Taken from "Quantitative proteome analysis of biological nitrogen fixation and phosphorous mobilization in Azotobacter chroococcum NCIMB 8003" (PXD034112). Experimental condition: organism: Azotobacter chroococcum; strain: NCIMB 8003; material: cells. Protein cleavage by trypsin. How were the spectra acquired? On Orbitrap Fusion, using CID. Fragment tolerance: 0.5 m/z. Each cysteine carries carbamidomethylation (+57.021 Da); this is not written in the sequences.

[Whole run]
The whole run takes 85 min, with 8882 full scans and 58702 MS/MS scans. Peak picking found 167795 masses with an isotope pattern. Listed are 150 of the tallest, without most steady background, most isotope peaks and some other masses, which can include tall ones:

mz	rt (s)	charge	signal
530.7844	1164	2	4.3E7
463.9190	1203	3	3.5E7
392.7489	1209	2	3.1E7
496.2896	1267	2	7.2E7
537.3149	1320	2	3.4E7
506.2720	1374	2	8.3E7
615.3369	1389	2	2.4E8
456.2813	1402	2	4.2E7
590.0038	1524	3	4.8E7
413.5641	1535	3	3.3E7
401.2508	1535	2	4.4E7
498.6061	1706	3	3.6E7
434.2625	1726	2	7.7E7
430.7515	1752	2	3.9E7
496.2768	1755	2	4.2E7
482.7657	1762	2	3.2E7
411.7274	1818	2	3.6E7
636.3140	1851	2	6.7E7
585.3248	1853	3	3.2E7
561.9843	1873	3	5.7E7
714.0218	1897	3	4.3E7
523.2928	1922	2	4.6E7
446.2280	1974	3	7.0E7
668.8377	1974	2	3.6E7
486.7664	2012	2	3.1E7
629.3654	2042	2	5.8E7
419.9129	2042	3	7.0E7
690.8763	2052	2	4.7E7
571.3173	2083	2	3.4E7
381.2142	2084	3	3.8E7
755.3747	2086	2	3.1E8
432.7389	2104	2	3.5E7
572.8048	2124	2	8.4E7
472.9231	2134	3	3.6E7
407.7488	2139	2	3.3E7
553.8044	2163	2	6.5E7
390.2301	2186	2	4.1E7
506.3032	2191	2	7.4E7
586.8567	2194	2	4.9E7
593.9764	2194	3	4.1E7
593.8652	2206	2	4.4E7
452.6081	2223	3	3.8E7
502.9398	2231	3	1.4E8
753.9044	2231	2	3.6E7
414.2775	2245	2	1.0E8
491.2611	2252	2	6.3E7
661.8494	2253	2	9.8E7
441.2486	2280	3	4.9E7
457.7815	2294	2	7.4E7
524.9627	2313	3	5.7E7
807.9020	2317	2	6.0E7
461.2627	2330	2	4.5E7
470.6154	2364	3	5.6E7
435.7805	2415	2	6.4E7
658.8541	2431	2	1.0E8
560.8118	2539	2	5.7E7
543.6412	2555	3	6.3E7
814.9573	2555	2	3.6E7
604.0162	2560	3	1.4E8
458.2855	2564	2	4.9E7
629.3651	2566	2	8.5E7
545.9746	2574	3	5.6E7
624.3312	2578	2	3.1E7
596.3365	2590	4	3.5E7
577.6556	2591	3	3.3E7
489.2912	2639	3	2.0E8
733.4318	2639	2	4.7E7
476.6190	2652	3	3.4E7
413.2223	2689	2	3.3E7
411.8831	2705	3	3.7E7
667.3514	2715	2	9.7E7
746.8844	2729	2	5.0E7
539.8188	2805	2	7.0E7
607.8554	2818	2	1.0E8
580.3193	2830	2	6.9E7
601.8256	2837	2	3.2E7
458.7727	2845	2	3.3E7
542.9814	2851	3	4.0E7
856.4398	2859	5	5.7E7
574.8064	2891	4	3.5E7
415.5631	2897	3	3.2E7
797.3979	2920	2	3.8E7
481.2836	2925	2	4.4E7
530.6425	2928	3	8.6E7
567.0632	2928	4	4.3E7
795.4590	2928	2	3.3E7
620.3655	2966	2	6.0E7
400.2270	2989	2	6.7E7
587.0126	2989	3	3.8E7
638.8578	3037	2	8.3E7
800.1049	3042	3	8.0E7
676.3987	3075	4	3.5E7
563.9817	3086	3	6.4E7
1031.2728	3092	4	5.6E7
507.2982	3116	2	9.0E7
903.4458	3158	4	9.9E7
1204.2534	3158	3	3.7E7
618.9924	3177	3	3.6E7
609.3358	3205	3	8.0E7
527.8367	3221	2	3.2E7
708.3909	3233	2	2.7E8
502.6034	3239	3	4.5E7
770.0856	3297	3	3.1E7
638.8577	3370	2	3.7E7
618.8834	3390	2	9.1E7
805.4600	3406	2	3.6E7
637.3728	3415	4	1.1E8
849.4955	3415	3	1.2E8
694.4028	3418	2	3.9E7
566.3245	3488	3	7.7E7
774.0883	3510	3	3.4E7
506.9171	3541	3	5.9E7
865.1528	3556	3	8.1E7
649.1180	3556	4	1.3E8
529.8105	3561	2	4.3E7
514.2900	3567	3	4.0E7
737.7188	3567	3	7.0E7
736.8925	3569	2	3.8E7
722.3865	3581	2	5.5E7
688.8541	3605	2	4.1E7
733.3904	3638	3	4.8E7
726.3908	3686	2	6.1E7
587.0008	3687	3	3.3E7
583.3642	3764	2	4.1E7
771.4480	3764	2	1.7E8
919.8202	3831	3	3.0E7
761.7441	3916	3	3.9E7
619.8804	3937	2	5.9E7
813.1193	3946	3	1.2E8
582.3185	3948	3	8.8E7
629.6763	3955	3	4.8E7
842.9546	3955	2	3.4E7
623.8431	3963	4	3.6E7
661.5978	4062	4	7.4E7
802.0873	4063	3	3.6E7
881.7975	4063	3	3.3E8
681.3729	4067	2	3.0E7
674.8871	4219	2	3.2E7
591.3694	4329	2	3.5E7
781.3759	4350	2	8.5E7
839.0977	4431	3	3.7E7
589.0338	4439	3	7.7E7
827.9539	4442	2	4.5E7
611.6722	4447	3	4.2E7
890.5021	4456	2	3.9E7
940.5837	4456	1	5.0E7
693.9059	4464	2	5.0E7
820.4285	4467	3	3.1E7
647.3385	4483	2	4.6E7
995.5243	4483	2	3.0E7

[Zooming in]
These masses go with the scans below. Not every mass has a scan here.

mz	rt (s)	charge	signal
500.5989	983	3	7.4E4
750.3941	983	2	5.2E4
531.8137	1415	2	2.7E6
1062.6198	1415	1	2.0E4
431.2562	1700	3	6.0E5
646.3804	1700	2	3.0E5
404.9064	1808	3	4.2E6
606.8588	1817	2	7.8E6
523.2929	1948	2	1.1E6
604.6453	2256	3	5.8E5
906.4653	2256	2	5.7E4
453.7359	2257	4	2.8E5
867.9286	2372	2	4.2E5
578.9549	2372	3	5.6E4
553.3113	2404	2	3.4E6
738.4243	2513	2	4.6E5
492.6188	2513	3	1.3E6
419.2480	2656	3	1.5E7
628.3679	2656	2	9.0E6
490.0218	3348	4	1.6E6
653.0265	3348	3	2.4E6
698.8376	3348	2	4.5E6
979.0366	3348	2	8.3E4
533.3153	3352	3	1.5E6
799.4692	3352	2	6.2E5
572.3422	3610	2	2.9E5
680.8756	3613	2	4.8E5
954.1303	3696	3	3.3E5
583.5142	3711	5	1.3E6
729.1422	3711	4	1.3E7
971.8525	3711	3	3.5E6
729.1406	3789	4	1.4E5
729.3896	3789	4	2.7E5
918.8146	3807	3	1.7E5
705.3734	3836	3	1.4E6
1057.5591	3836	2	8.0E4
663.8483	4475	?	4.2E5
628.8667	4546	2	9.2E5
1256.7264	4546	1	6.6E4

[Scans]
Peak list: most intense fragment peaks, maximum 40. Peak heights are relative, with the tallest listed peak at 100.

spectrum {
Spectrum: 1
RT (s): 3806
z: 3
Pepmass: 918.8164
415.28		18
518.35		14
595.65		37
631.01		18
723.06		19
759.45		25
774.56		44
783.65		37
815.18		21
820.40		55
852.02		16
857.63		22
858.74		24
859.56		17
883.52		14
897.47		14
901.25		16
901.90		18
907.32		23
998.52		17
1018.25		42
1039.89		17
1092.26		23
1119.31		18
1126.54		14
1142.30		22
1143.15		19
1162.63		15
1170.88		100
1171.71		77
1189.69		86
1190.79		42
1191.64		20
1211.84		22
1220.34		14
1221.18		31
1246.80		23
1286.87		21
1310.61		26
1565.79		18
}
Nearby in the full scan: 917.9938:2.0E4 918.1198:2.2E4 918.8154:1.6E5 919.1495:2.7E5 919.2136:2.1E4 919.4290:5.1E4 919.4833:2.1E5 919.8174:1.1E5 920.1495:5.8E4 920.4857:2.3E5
ID: SPMVGTFYRSPSPSAPSFVQIGQSVK
Confidence: 99%
Fragment matches:
ion	m/z
y5	518.35
y7	759.45
y11	1189.69
y11(2+)	595.65
y12(2+)	631.01
y14(2+)	723.06
y16(2+)	815.18
y17(2+)	858.74
y19(2+)	1018.25
y21(2+)	1142.30
y22(2+)	1170.88
y23(2+)	1220.34
y24(3+)	857.63
b4	415.28
b8	883.52
b10	1126.54
b12	1310.61
b15	1565.79
b15(2+)	783.65
b19(2+)	998.52
b21(2+)	1119.31
b23(2+)	1211.84
b15-H2O(2+)	774.56
y11+i	1190.79

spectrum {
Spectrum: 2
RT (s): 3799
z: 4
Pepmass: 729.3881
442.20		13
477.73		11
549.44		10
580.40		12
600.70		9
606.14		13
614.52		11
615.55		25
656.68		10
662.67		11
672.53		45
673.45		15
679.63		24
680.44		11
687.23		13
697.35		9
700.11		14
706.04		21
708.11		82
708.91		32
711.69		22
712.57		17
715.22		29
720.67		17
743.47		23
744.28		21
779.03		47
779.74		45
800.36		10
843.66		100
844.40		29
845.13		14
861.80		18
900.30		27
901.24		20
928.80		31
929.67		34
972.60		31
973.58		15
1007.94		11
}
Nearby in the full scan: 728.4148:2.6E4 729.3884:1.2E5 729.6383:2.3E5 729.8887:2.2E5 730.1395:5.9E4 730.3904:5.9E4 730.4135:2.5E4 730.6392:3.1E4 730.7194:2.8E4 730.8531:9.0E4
ID: AAKQ[Deamidated]ASEITASGIEAAANAAGQAAAQAASGKK
Confidence: 50%
Other contenders: AAKQASEITASGIEAAAN[Deamidated]AAGQAAAQAASGKK (10%); AAKQASEITASGIEAAANAAGQAAAQ[Deamidated]AASGKK (5%); AAKQASEITASGIEAAANAAGQ[Deamidated]AAAQAASGKK (5%)
Fragment matches (top candidate):
ion	m/z
y16(2+)	708.11
y18(2+)	779.03
y20(2+)	900.30
y21(2+)	928.80
y23(2+)	1007.94
b7	687.23
b8	800.36
b13(2+) or y14(2+)	615.55
y19(2+) or b18(2+)	843.66

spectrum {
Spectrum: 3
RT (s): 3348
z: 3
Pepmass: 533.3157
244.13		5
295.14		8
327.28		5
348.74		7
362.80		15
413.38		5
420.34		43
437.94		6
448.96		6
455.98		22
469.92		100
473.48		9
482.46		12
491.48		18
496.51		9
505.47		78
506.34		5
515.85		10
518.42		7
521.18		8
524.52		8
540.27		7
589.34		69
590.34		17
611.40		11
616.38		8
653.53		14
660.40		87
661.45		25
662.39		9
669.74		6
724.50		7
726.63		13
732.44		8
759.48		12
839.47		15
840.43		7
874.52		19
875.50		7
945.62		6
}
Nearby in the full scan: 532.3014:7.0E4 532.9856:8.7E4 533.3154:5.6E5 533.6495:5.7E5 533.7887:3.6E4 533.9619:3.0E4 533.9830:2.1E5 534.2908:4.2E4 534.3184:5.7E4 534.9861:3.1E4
ID: IRGGGVLADVAPTMLK
Confidence: 99%
Fragment matches:
ion	m/z
y5	589.34
y5(2+)	295.14
y6	660.40
y7	759.48
y8	874.52
y8(2+)	437.94
y9	945.62
y9(2+)	473.48
b3	327.28
b6	540.27
b7	653.53
b8	724.50
b8(2+)	362.80
b9	839.47
b9(2+)	420.34
b10(2+)	469.92
b11(2+)	505.47
b15(2+)	726.63
b11-H2O(2+)	496.51
a5	413.38
y5+i	590.34
y6+i	661.45
b9+i	840.43
y8+i	875.50

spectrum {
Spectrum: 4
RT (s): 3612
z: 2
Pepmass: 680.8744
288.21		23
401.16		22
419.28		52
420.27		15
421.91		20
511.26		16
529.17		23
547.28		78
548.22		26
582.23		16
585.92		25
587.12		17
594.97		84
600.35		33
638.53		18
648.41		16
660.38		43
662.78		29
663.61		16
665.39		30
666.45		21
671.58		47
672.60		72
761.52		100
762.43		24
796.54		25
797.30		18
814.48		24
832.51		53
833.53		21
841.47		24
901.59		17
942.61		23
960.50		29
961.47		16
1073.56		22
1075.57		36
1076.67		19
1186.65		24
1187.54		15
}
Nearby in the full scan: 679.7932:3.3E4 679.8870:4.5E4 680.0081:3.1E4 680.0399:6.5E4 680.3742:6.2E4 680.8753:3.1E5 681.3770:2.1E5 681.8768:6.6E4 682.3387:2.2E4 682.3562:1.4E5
ID: TALDQATLQMIR
Confidence: 99%
Fragment matches:
ion	m/z
y2	288.21
y3	419.28
y4	547.28
y5	660.38
y6	761.52
y7	832.51
y8	960.50
y9	1075.57
y10(2+)	594.97
b4	401.16
b5	529.17
b6	600.35
b8	814.48
b9	942.61
b10	1073.56
b11	1186.65
b5-H2O	511.26
b6-H2O	582.23
b8-H2O	796.54
p-H2O(2+)	671.58
y3+i	420.27
y4+i	548.22
y6+i	762.43
y7+i	833.53
y8+i	961.47
y9+i	1076.67
b11+i	1187.54

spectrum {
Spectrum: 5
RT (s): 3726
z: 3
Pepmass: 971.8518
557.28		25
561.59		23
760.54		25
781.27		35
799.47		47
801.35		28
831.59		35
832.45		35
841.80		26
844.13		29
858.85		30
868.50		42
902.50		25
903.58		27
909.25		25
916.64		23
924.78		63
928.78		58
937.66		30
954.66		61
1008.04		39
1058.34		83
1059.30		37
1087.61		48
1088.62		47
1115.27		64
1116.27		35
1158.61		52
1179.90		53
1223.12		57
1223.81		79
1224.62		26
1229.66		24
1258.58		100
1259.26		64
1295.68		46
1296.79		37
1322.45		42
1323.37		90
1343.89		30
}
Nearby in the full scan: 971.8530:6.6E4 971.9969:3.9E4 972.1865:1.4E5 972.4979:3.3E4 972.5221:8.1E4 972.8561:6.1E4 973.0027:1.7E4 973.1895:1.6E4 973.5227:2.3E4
ID: AAKQASEITASGIEAAANAAGQAAAQAASGKK
Confidence: 90%
Fragment matches:
ion	m/z
y6	561.59
y8	760.54
y9	831.59
y10	902.50
y12	1087.61
y13	1158.61
y14	1229.66
y15	1343.89
y21(2+)	928.78
y24(2+)	1058.34
y28(2+)	1258.58
y29(2+)	1322.45
y30(3+)	924.78
b6	557.28
b8	799.47

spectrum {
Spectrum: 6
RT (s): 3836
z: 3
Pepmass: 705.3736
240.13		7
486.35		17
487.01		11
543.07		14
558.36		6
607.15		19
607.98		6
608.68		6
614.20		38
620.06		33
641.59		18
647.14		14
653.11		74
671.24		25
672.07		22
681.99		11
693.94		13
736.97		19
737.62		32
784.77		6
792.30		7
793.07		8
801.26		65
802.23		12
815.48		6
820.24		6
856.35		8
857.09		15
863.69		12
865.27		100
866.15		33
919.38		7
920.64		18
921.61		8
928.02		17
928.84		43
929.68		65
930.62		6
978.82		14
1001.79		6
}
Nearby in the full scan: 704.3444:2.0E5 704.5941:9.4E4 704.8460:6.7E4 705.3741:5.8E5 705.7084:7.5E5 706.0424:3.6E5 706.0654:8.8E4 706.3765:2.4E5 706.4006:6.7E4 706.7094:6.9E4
ID: ASVQQQMEQLRQELNGVR
Confidence: 99%
Fragment matches:
ion	m/z
y5	558.36
y7	815.48
y9(2+)	543.07
y10(2+)	607.15
y11(2+)	671.24
y12(2+)	736.97
y13(2+)	801.26
y14(2+)	865.27
y15(2+)	928.84
y15(3+)	620.06
y16(2+)	978.82
y16(3+)	653.11
y17(3+)	681.99
b3-H2O	240.13
b11-H2O(2+)	641.59
y8(2+) or a5	486.35

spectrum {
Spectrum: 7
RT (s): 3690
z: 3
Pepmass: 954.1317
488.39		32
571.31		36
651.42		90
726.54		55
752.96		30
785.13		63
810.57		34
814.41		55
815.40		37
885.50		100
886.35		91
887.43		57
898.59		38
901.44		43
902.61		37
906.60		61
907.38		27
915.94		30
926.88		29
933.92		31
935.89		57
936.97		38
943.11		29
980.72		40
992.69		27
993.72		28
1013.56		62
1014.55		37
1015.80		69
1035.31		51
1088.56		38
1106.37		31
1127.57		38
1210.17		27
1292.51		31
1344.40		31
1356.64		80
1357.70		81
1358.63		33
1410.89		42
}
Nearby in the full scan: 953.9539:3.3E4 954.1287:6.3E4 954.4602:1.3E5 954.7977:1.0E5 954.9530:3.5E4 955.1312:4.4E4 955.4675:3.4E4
ID: GTYDDQLKAQGDLVDNNQAYYELAR
Confidence: 90%
Fragment matches:
ion	m/z
y4	488.39
y5	651.42
y6	814.41
y7	885.50
y8	1013.56
y9	1127.57
y11	1356.64
y13(2+)	785.13
b9	992.69
b12	1292.51
b14(2+)	752.96
b15(2+)	810.57
y6+i	815.40
y8+i	1014.55
y11+i	1357.70

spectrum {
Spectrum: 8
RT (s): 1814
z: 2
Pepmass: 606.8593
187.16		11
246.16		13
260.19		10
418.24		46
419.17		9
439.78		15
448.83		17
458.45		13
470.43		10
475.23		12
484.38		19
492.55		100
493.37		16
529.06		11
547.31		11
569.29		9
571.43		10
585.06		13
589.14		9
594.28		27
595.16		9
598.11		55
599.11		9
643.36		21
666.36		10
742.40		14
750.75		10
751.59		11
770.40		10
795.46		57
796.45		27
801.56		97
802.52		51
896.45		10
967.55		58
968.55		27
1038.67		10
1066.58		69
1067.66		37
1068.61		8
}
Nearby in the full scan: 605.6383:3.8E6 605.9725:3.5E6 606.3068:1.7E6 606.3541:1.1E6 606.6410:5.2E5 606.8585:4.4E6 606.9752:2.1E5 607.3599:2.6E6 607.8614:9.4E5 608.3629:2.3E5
ID: APERVIETAVK
Confidence: 99%
Fragment matches:
ion	m/z
y2	246.16
y4	418.24
y5	547.31
y8(2+)	458.45
y10(2+)	571.43
b6	666.36
b7	795.46
b8	896.45
b8(2+)	448.83
b9	967.55
b9(2+)	484.38
b10	1066.58
y6-NH3	643.36
y7-NH3	742.40
p-H2O(2+)	598.11
y4+i	419.17
b7+i	796.45
b9+i	968.55
b10+i	1067.66

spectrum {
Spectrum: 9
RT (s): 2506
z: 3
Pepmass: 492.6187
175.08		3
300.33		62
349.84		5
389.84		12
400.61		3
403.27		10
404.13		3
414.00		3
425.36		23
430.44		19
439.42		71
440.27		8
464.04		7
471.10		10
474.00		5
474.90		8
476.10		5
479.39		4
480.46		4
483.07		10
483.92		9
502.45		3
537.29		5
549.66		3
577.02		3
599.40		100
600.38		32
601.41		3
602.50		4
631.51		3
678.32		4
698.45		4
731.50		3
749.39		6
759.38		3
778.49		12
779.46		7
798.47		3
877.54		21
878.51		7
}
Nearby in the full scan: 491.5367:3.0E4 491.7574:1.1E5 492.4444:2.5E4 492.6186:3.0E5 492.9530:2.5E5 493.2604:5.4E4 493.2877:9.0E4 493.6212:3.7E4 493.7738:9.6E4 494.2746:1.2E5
ID: AKTAYTAAVPVIDR
Confidence: 90%
Fragment matches:
ion	m/z
y1	175.08
y3	403.27
y4	502.45
y5	599.40
y5(2+)	300.33
y6	698.45
y6(2+)	349.84
y9(2+)	471.10
b8	778.49
b8(2+)	389.84
b9	877.54
b9(2+)	439.42
b11(2+)	537.29
b9-H2O(2+)	430.44
y3+i	404.13
y5+i	600.38
b8+i	779.46
b9+i	878.51

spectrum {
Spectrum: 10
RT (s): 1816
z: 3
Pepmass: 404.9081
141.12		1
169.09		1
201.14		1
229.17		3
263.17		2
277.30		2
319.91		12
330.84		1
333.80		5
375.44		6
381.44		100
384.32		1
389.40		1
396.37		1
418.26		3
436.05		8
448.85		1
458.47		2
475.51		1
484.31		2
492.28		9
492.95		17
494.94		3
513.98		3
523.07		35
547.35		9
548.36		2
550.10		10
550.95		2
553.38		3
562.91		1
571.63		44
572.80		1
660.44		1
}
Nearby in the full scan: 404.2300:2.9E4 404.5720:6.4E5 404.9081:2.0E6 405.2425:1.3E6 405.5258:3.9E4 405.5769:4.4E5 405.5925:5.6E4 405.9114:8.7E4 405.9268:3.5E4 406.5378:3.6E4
Same neutral mass as scan 8, at another charge and at about the same time. Recurring here: that scan's y4, y5, y8(2+) and y10(2+).
ID: APERVIETAVK
Confidence: 99%
Fragment matches:
ion	m/z
y4	418.26
y5	547.35
y8(2+)	458.47
y9(2+)	523.07
y10(2+)	571.63
y10(3+)	381.44
b5	553.38
b6(2+)	333.80
y2-NH3	229.17
y9-H2O(2+)	513.98
y5+i	548.36

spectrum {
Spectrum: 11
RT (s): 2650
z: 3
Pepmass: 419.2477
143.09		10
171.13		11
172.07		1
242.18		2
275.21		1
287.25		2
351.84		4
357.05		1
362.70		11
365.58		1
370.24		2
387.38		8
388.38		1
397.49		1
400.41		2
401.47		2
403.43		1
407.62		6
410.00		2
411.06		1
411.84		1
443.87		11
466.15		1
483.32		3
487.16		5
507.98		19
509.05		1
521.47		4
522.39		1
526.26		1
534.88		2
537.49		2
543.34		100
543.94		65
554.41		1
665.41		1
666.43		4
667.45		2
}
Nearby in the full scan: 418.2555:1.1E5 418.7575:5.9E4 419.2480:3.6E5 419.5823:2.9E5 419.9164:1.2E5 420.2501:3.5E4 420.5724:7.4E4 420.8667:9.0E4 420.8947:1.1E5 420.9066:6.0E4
ID: GIAQLAELRER
Confidence: 99%
Fragment matches:
ion	m/z
y5(2+)	351.84
y6(2+)	387.38
y7(2+)	443.87
y8(2+)	507.98
y9(2+)	543.34
y9(3+)	362.70
b2	171.13
b3	242.18
b5	483.32
b7-NH3	666.43
a2	143.09
b7-NH3+i	667.45

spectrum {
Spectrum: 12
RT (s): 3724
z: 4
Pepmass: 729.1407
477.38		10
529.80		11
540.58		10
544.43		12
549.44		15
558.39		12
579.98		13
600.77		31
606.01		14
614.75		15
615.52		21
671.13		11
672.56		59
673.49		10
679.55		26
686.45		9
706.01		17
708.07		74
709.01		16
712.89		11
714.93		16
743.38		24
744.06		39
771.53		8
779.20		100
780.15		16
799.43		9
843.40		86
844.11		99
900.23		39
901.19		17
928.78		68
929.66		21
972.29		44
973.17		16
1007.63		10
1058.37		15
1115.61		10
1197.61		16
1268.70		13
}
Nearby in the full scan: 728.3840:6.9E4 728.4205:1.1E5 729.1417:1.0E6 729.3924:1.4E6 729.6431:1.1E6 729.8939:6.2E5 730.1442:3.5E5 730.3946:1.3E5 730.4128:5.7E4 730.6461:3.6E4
ID: AAKQASEITASGIEAAANAAGQAAAQAASGKK
Confidence: 90%
Fragment matches:
ion	m/z
y13(2+)	579.98
y16(2+)	708.07
y18(2+)	779.20
y20(2+)	900.23
y20(3+)	600.77
y21(2+)	928.78
y22(2+)	972.29
y23(2+)	1007.63
b7	686.45
b8	799.43
b11(2+)	529.80
b12	1115.61
b12(2+)	558.39
b13(2+)	614.75
b14(2+)	679.55
b15(2+)	714.93
a8	771.53
y12(2+) or y6-NH3	544.43
y24(3+) or b15-H2O(2+)	706.01
y17(2+) or y8-NH3	743.38
y19(2+) or b18(2+)	843.40
y24(2+) or b11	1058.37

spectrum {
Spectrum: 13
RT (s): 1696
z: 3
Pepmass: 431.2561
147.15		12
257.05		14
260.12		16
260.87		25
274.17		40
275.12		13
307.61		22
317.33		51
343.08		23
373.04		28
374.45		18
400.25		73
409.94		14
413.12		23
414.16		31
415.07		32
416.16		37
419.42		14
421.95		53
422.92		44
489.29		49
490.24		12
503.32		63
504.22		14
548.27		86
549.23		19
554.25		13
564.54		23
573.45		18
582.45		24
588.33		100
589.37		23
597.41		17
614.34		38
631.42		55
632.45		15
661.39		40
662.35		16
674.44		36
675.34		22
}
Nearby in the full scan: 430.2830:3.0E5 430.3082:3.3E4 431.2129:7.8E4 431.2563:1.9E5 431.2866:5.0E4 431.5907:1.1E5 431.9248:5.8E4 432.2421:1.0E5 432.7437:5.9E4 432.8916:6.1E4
ID: VREYLQDKLK
Confidence: 98%
Fragment matches:
ion	m/z
y1	147.15
y2	260.12
y4	503.32
y5	631.42
y6(2+)	373.04
b4	548.27
b5	661.39
b9(2+)	573.45
b9-H2O(2+)	564.54
y4+i	504.22
b4+i	549.23
y5+i	632.45
b5+i	662.35

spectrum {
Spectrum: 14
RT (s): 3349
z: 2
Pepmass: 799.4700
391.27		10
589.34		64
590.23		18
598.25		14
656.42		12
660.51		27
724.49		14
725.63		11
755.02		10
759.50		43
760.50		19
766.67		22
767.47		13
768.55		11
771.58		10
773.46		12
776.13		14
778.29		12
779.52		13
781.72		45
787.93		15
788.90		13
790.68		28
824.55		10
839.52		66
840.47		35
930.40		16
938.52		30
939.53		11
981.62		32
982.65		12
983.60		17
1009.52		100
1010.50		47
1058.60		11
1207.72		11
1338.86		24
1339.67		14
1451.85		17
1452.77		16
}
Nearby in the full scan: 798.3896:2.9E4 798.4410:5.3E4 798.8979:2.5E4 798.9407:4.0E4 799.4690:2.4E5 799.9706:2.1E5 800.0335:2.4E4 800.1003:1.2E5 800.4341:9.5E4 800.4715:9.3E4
The same neutral mass as scan 3, in a different charge state and at about the same time. Recurring here: that scan's b8, b9, y5, y6 and y7.
ID: IRGGGVLADVAPTMLK
Confidence: 99%
Fragment matches:
ion	m/z
y3	391.27
y5	589.34
y6	660.51
y7	759.50
y10	1058.60
b8	724.49
b9	839.52
b10	938.52
b11	1009.52
b13	1207.72
b14	1338.86
b15	1451.85
a11	981.62
p-H2O(2+)	790.68
y5+i	590.23
y7+i	760.50
b9+i	840.47
b10+i	939.53
b11+i	1010.50
b14+i	1339.67
b15+i	1452.77

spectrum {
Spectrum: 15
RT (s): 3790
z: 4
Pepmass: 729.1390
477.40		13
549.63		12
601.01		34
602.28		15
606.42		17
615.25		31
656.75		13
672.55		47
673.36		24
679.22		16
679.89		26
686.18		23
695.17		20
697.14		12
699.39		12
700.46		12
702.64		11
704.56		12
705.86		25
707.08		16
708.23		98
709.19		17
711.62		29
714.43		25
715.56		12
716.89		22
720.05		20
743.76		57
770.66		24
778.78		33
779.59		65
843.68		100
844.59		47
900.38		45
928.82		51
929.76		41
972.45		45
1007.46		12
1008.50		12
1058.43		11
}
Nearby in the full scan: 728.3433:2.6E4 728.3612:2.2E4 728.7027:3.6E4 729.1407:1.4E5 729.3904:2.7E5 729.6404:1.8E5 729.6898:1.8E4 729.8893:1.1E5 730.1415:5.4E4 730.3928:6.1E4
The same precursor as scan 12. The peaks in common include scan 12's b7, y16(2+), y18(2+), y21(2+), y22(2+) and y23(2+).
ID: AAKQASEITASGIEAAANAAGQAAAQAASGKK
Confidence: 90%
Fragment matches:
ion	m/z
y16(2+)	708.23
y18(2+)	778.78
y19(2+)	843.68
y21(2+)	928.82
y22(2+)	972.45
y23(2+)	1007.46
b7	686.18
b13(2+) or y14(2+)	615.25
y24(3+) or b15-H2O(2+)	705.86
y17(2+) or y25(3+)	743.76
b9 or y20(2+)	900.38
b11 or y24(2+)	1058.43

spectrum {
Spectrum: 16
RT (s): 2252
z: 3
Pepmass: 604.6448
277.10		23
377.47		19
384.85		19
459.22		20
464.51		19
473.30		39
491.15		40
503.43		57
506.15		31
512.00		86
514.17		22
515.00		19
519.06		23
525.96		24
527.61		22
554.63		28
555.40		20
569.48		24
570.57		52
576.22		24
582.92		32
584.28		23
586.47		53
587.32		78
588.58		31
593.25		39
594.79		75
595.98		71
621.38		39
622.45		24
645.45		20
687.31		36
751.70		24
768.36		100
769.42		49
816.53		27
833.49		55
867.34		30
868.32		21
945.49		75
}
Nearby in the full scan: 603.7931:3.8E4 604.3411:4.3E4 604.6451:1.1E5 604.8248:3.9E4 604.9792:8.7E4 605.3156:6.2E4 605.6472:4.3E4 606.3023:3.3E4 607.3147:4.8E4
ID: SRTQLTEEVFDCAKK
Confidence: 99%
Fragment matches:
ion	m/z
y4	506.15
y5	621.38
y6	768.36
y6(2+)	384.85
y7	867.34
b5	586.47
b6	687.31
b7	816.53
b8	945.49
b14(2+)	833.49
b8-H2O(2+)	464.51
b4 or b8(2+)	473.30
y7+i	868.32

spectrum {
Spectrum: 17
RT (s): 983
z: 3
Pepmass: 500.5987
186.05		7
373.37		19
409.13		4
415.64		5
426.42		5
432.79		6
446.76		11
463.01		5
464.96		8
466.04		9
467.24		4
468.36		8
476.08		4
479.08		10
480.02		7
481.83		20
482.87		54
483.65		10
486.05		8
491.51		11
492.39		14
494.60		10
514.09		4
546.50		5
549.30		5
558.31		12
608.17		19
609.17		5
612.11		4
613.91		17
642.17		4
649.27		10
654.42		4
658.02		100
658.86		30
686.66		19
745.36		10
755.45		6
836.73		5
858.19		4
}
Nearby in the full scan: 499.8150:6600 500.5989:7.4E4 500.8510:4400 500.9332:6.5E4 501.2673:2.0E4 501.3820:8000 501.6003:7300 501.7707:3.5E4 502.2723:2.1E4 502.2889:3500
ID: GKAQEKLHEACTK
Confidence: 99%
Fragment matches:
ion	m/z
y4	479.08
y5	608.17
y6	745.36
y6(2+)	373.37
y7	858.19
y9(2+)	558.31
y11(2+)	658.02
y12(3+)	481.83
b2	186.05
b5	514.09
b6	642.17
b7	755.45
b8(2+)	446.76
y9-H2O(2+)	549.30
p-H2O(3+)	494.60
y5+i	609.17

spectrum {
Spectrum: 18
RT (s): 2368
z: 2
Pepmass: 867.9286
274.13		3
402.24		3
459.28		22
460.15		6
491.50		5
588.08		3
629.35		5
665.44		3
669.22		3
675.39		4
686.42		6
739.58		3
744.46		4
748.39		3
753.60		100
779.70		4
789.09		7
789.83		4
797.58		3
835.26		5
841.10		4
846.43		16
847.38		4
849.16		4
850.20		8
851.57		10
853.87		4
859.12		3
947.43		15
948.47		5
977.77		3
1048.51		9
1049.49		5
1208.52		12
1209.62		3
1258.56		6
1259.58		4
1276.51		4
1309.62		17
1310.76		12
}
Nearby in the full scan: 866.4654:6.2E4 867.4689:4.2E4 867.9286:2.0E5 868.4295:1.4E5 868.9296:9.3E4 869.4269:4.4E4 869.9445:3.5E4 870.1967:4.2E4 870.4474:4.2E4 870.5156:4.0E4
ID: GTAPVTCTTCGGIGQVR
Confidence: 99%
Fragment matches:
ion	m/z
y2	274.13
y3	402.24
y4	459.28
y6	629.35
y7	686.42
y8	846.43
y9	947.43
y10	1048.51
y11	1208.52
y12	1309.62
y14(2+)	753.60
y15(2+)	789.09
b10	1049.49
b13	1276.51
b7-H2O	669.22
b13-H2O	1258.56
p-H2O(2+)	859.12
y4+i	460.15
y8+i	847.38
y9+i	948.47
y11+i	1209.62
y12+i	1310.76

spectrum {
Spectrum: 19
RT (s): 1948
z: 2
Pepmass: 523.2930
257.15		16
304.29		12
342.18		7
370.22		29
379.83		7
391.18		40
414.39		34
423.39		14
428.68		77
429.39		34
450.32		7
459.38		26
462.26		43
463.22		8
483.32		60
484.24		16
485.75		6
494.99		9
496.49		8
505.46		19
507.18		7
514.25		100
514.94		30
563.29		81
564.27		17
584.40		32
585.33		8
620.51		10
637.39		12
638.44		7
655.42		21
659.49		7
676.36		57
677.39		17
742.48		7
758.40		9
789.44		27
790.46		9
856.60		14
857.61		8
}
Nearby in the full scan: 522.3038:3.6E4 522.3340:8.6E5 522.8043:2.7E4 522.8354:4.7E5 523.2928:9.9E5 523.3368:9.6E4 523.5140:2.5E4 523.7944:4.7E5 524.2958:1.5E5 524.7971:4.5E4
ID: GAQILTASER
Confidence: 99%
Fragment matches:
ion	m/z
y2	304.29
y3	391.18
y4	462.26
y5	563.29
y6	676.36
y7	789.44
y8(2+)	459.38
y9(2+)	494.99
b3	257.15
b4	370.22
b5	483.32
b6	584.40
b7	655.42
b8	742.48
y6-NH3	659.49
y8-H2O(2+)	450.32
y9-H2O(2+)	485.75
b7-H2O	637.39
a4	342.18
p-H2O(2+)	514.25
y4+i	463.22
b5+i	484.24
y5+i	564.27
b6+i	585.33
y6+i	677.39
y7+i	790.46

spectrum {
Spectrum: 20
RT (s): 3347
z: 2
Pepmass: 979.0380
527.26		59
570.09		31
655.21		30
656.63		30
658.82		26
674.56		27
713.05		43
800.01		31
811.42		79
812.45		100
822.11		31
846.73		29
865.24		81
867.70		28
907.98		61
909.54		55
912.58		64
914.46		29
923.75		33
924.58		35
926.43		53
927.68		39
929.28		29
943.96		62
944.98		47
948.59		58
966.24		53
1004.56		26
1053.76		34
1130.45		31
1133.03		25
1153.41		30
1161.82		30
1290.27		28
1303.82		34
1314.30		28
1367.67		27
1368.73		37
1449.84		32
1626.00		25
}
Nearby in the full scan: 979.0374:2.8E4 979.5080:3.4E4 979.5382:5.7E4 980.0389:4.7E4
ID: VEYVVSLDKLGVHDVER
Confidence: 90%
Fragment matches:
ion	m/z
y5	655.21
y7	811.42
y8	924.58
y9(2+)	527.26
y12	1367.67
y15(2+)	865.24
a15	1626.00

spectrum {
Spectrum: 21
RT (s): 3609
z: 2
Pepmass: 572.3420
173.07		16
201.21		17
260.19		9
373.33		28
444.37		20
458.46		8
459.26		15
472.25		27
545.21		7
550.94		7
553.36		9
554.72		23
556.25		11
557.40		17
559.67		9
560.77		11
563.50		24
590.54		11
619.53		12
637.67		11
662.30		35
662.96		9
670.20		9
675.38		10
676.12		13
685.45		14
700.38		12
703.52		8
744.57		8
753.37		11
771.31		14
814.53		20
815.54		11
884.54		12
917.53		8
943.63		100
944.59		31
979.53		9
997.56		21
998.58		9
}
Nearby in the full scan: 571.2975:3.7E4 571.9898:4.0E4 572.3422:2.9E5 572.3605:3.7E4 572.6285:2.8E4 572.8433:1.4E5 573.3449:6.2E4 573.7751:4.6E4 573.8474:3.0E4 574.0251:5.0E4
ID: SIEEQLALIK
Confidence: 99%
Fragment matches:
ion	m/z
y2	260.19
y3	373.33
y4	444.37
y5	557.40
y6	685.45
y7	814.53
y8	943.63
y8(2+)	472.25
b2	201.21
b4	459.26
b6	700.38
b7	771.31
b8	884.54
b9	997.56
b7-H2O	753.37
b9-H2O	979.53
a2	173.07
p-H2O(2+)	563.50
y7+i	815.54
y8+i	944.59
b9+i	998.58

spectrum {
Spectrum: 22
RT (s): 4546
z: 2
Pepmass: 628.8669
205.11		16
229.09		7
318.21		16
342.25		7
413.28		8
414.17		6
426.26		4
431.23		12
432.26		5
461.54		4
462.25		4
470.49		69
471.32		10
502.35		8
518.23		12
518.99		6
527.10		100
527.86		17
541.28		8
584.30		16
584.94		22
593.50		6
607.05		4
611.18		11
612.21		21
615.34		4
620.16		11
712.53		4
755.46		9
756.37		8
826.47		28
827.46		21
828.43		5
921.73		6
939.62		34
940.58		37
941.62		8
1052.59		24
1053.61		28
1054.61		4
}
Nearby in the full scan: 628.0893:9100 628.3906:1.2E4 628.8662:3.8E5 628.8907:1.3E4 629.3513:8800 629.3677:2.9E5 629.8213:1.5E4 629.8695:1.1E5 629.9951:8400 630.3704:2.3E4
ID: QIALDTLALLDA
Confidence: 99%
Fragment matches:
ion	m/z
y2	205.11
y3	318.21
y4	431.23
y5	502.35
y6	615.34
b4	426.26
b5	541.28
b7	755.46
b8	826.47
b9	939.62
b10	1052.59
y4-H2O	413.28
p-H2O(2+)	620.16
y4+i	432.26

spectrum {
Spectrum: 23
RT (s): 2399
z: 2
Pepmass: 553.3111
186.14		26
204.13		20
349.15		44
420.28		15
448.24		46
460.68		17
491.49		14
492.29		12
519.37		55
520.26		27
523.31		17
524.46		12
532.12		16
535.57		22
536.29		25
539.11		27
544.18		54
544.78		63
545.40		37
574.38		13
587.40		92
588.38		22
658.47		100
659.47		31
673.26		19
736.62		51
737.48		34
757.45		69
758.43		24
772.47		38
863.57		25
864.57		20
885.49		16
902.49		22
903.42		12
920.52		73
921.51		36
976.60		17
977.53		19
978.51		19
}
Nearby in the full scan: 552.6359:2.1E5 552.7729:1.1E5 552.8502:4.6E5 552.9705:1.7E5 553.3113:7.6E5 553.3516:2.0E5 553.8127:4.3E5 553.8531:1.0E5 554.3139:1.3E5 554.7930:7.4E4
ID: GQYVAGNVLGK
Confidence: 99%
Fragment matches:
ion	m/z
y2	204.13
y6	587.40
y7	658.47
y8	757.45
y9	920.52
y9(2+)	460.68
b2	186.14
b3	349.15
b4	448.24
b5	519.37
b9	902.49
b7-NH3	673.26
b9-NH3	885.49
a4	420.28
p-H2O(2+)	544.78
y6+i	588.38
y7+i	659.47
y8+i	758.43
b9+i	903.42
y9+i	921.51

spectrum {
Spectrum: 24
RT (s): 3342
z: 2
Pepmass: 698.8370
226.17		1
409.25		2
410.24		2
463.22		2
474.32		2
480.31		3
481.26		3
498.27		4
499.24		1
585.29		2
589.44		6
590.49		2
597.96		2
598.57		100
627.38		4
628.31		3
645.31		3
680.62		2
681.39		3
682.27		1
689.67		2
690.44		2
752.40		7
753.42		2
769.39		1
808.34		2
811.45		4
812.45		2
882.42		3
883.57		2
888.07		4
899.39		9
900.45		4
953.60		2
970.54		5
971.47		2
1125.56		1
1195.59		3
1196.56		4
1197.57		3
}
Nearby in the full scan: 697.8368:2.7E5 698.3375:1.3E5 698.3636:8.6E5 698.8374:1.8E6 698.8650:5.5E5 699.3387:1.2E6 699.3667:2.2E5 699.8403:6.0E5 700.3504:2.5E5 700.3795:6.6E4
ID: SNPQAFYDALDR
Confidence: 99%
Fragment matches:
ion	m/z
y4	474.32
y6	752.40
y7	899.39
y8	970.54
y10	1195.59
y10(2+)	598.57
b5	498.27
b6	645.31
y7-NH3	882.42
b4-H2O	409.25
b5-H2O	480.31
b5-NH3	481.26
b6-H2O	627.38
b5+i	499.24
y6+i	753.42
y7-NH3+i	883.57
y7+i	900.45
y8+i	971.47

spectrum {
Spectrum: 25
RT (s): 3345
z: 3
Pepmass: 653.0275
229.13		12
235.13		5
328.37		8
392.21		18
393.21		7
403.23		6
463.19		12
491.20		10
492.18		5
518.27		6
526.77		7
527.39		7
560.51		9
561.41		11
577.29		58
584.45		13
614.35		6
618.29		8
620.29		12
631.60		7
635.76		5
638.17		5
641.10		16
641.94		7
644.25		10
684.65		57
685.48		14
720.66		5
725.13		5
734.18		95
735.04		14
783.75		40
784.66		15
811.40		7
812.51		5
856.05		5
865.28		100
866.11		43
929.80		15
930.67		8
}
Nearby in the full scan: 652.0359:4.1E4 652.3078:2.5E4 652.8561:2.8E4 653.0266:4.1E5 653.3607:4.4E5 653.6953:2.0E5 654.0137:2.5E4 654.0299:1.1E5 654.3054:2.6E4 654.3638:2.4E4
Same neutral mass as scan 20, in a different charge state and at about the same time. Recurring here: that scan's y7, y9(2+) and y15(2+).
ID: VEYVVSLDKLGVHDVER
Confidence: 99%
Fragment matches:
ion	m/z
y3	403.23
y4	518.27
y5(2+)	328.37
y7	811.40
y9(2+)	526.77
y10(2+)	584.45
y11(2+)	641.10
y12(2+)	684.65
y13(2+)	734.18
y14(2+)	783.75
y15(2+)	865.28
y15(3+)	577.29
y16(2+)	929.80
y16(3+)	620.29
b2	229.13
b3	392.21
b4	491.20
b13(2+)	720.66
y15-H2O(2+)	856.05
y8(2+) or a4	463.19

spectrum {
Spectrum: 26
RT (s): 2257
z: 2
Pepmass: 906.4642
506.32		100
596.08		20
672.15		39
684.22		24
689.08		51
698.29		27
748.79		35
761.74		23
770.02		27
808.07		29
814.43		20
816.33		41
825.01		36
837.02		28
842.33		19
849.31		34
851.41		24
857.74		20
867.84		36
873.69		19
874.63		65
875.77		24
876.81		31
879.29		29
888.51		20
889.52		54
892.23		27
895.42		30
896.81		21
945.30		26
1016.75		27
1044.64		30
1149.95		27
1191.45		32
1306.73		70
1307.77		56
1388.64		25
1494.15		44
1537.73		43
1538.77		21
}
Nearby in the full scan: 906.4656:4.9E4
Same neutral mass as scan 16, in a different charge state and at about the same time. The peaks in common include scan 16's b7, b8 and y4.
ID: SRTQLTEEVFDCAKK
Confidence: 90%
Fragment matches:
ion	m/z
y4	506.32
b7	816.33
b8	945.30
b9	1044.64
b10	1191.45
b11	1306.73
b13	1537.73
b11+i	1307.77
b13+i	1538.77

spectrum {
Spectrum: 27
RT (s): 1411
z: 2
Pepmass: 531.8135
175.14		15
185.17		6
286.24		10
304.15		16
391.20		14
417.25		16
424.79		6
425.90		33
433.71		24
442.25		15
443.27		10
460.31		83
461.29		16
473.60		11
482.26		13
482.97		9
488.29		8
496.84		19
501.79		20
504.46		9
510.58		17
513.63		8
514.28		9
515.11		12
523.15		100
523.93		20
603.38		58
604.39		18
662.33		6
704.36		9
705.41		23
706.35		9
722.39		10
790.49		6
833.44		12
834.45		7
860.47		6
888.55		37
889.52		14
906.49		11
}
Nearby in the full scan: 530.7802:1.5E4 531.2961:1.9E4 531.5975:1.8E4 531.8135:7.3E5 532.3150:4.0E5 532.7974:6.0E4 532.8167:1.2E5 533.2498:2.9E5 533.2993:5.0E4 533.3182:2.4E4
ID: VLKFDRER
Confidence: 99%
Fragment matches:
ion	m/z
y1	175.14
y2	304.15
y3	460.31
y5	722.39
y6(2+)	425.90
y7(2+)	482.26
b4	488.29
b5	603.38
b7	888.55
y2-H2O	286.24
y3-H2O	442.25
y5-H2O	704.36
y6-NH3	833.44
a2	185.17
a7	860.47
p-H2O(2+)	523.15
y3+i	461.29
b5+i	604.39
y6-NH3+i	834.45
b7+i	889.52

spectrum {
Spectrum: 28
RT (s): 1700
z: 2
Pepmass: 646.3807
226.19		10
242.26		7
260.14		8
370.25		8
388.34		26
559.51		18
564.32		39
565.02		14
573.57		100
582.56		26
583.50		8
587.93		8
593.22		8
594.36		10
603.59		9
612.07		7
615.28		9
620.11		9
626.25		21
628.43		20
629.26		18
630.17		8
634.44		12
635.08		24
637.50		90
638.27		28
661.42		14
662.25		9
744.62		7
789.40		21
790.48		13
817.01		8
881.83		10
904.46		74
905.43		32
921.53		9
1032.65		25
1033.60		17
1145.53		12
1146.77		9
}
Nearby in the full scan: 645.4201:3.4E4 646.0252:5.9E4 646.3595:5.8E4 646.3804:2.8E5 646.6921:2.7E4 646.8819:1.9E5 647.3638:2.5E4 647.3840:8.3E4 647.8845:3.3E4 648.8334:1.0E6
The same neutral mass as scan 13, in a different charge state and at about the same time. The peaks in common include that scan's b5, b9(2+) and y2.
ID: VREYLQDKLK
Confidence: 99%
Fragment matches:
ion	m/z
y2	260.14
y3	388.34
y6	744.62
b5	661.42
b6	789.40
b7	904.46
b8	1032.65
b9	1145.53
b9(2+)	573.57
y2-H2O	242.26
y3-H2O	370.25
y9-H2O(2+)	587.93
b9-H2O(2+)	564.32
p-H2O(2+)	637.50
b6+i	790.48
b7+i	905.43
b8+i	1033.60

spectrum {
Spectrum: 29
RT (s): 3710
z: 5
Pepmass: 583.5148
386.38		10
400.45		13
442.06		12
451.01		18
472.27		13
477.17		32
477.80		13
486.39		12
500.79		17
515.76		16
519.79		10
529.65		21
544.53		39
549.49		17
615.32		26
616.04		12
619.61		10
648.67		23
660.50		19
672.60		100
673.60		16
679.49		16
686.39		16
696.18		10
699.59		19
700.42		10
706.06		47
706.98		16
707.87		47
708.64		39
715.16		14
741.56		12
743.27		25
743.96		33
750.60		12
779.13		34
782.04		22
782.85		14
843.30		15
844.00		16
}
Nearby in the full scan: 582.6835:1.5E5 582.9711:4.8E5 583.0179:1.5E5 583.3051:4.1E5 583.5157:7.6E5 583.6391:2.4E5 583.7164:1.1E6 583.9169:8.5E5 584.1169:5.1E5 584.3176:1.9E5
The same neutral mass as scan 12, at another charge and at about the same time. The peaks in common include that scan's b7, b14(2+), b15(2+), y16(2+) and y18(2+).
ID: AAKQASEITASGIEAAANAAGQAAAQAASGKK
Confidence: 90%
Fragment matches:
ion	m/z
y12(2+)	544.53
y16(2+)	707.87
y18(2+)	779.13
b7	686.39
b8(2+)	400.45
b9(2+)	451.01
b10(2+)	486.39
b14(2+)	679.49
b15(2+)	715.16
b16(2+)	750.60
y5-H2O or y16(3+)	472.27
b18(2+) or y19(2+)	843.30

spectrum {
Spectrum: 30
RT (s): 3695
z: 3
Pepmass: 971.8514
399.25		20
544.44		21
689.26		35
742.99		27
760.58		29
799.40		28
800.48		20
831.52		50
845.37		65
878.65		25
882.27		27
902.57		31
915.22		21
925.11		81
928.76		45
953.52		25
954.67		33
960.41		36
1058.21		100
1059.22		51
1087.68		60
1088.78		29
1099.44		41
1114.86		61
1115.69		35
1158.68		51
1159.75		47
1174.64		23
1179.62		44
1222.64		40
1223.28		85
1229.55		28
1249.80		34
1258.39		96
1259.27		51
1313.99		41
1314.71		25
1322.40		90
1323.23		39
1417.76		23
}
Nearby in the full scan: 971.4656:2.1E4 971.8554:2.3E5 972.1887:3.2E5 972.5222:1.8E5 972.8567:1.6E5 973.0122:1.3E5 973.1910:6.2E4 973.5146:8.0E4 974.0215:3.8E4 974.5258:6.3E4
Same precursor as scan 5. The peaks in common include that scan's y10, y12, y13, y14, y21(2+), y24(2+), y28(2+) and y29(2+).
ID: AAKQASEITASGIEAAANAAGQAAAQAASGKK
Confidence: 90%
Fragment matches:
ion	m/z
y7	689.26
y8	760.58
y9	831.52
y10	902.57
y12	1087.68
y13	1158.68
y14	1229.55
y21(2+)	928.76
y24(2+)	1058.21
y25(2+)	1114.86
y27(2+)	1222.64
y28(2+)	1258.39
y29(2+)	1322.40
y29(3+)	882.27
b4	399.25
b8	799.40
b19(2+)	878.65
b10-H2O	953.52
y12(2+) or y6-NH3	544.44
y12+i	1088.78
y13+i	1159.75

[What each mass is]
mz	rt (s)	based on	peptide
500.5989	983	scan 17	GKAQEKLHEACTK
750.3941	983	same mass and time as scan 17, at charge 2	GKAQEKLHEACTK
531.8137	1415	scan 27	VLKFDRER
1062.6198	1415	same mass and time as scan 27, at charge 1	VLKFDRER
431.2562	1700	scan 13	VREYLQDKLK
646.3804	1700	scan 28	VREYLQDKLK
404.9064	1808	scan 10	APERVIETAVK
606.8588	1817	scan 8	APERVIETAVK
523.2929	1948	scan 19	GAQILTASER
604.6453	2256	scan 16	SRTQLTEEVFDCAKK
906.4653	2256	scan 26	SRTQLTEEVFDCAKK
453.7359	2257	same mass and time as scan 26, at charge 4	SRTQLTEEVFDCAKK
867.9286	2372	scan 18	GTAPVTCTTCGGIGQVR
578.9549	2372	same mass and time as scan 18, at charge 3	GTAPVTCTTCGGIGQVR
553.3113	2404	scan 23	GQYVAGNVLGK
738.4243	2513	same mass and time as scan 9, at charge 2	AKTAYTAAVPVIDR
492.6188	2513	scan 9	AKTAYTAAVPVIDR
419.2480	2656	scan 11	GIAQLAELRER
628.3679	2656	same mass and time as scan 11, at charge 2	GIAQLAELRER
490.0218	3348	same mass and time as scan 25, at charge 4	VEYVVSLDKLGVHDVER
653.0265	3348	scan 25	VEYVVSLDKLGVHDVER
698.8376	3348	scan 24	SNPQAFYDALDR
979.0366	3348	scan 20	VEYVVSLDKLGVHDVER
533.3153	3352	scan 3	IRGGGVLADVAPTMLK
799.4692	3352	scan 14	IRGGGVLADVAPTMLK
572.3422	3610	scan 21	SIEEQLALIK
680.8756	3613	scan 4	TALDQATLQMIR
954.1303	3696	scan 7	GTYDDQLKAQGDLVDNNQAYYELAR
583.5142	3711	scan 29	AAKQASEITASGIEAAANAAGQAAAQAASGKK
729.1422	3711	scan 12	AAKQASEITASGIEAAANAAGQAAAQAASGKK
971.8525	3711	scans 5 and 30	AAKQASEITASGIEAAANAAGQAAAQAASGKK
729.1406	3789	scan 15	AAKQASEITASGIEAAANAAGQAAAQAASGKK
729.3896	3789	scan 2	AAKQ[Deamidated]ASEITASGIEAAANAAGQAAAQAASGKK (uncertain)
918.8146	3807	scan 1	SPMVGTFYRSPSPSAPSFVQIGQSVK
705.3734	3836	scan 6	ASVQQQMEQLRQELNGVR
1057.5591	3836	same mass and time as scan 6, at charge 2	ASVQQQMEQLRQELNGVR
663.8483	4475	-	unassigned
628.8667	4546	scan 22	QIALDTLALLDA
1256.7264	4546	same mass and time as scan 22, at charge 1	QIALDTLALLDA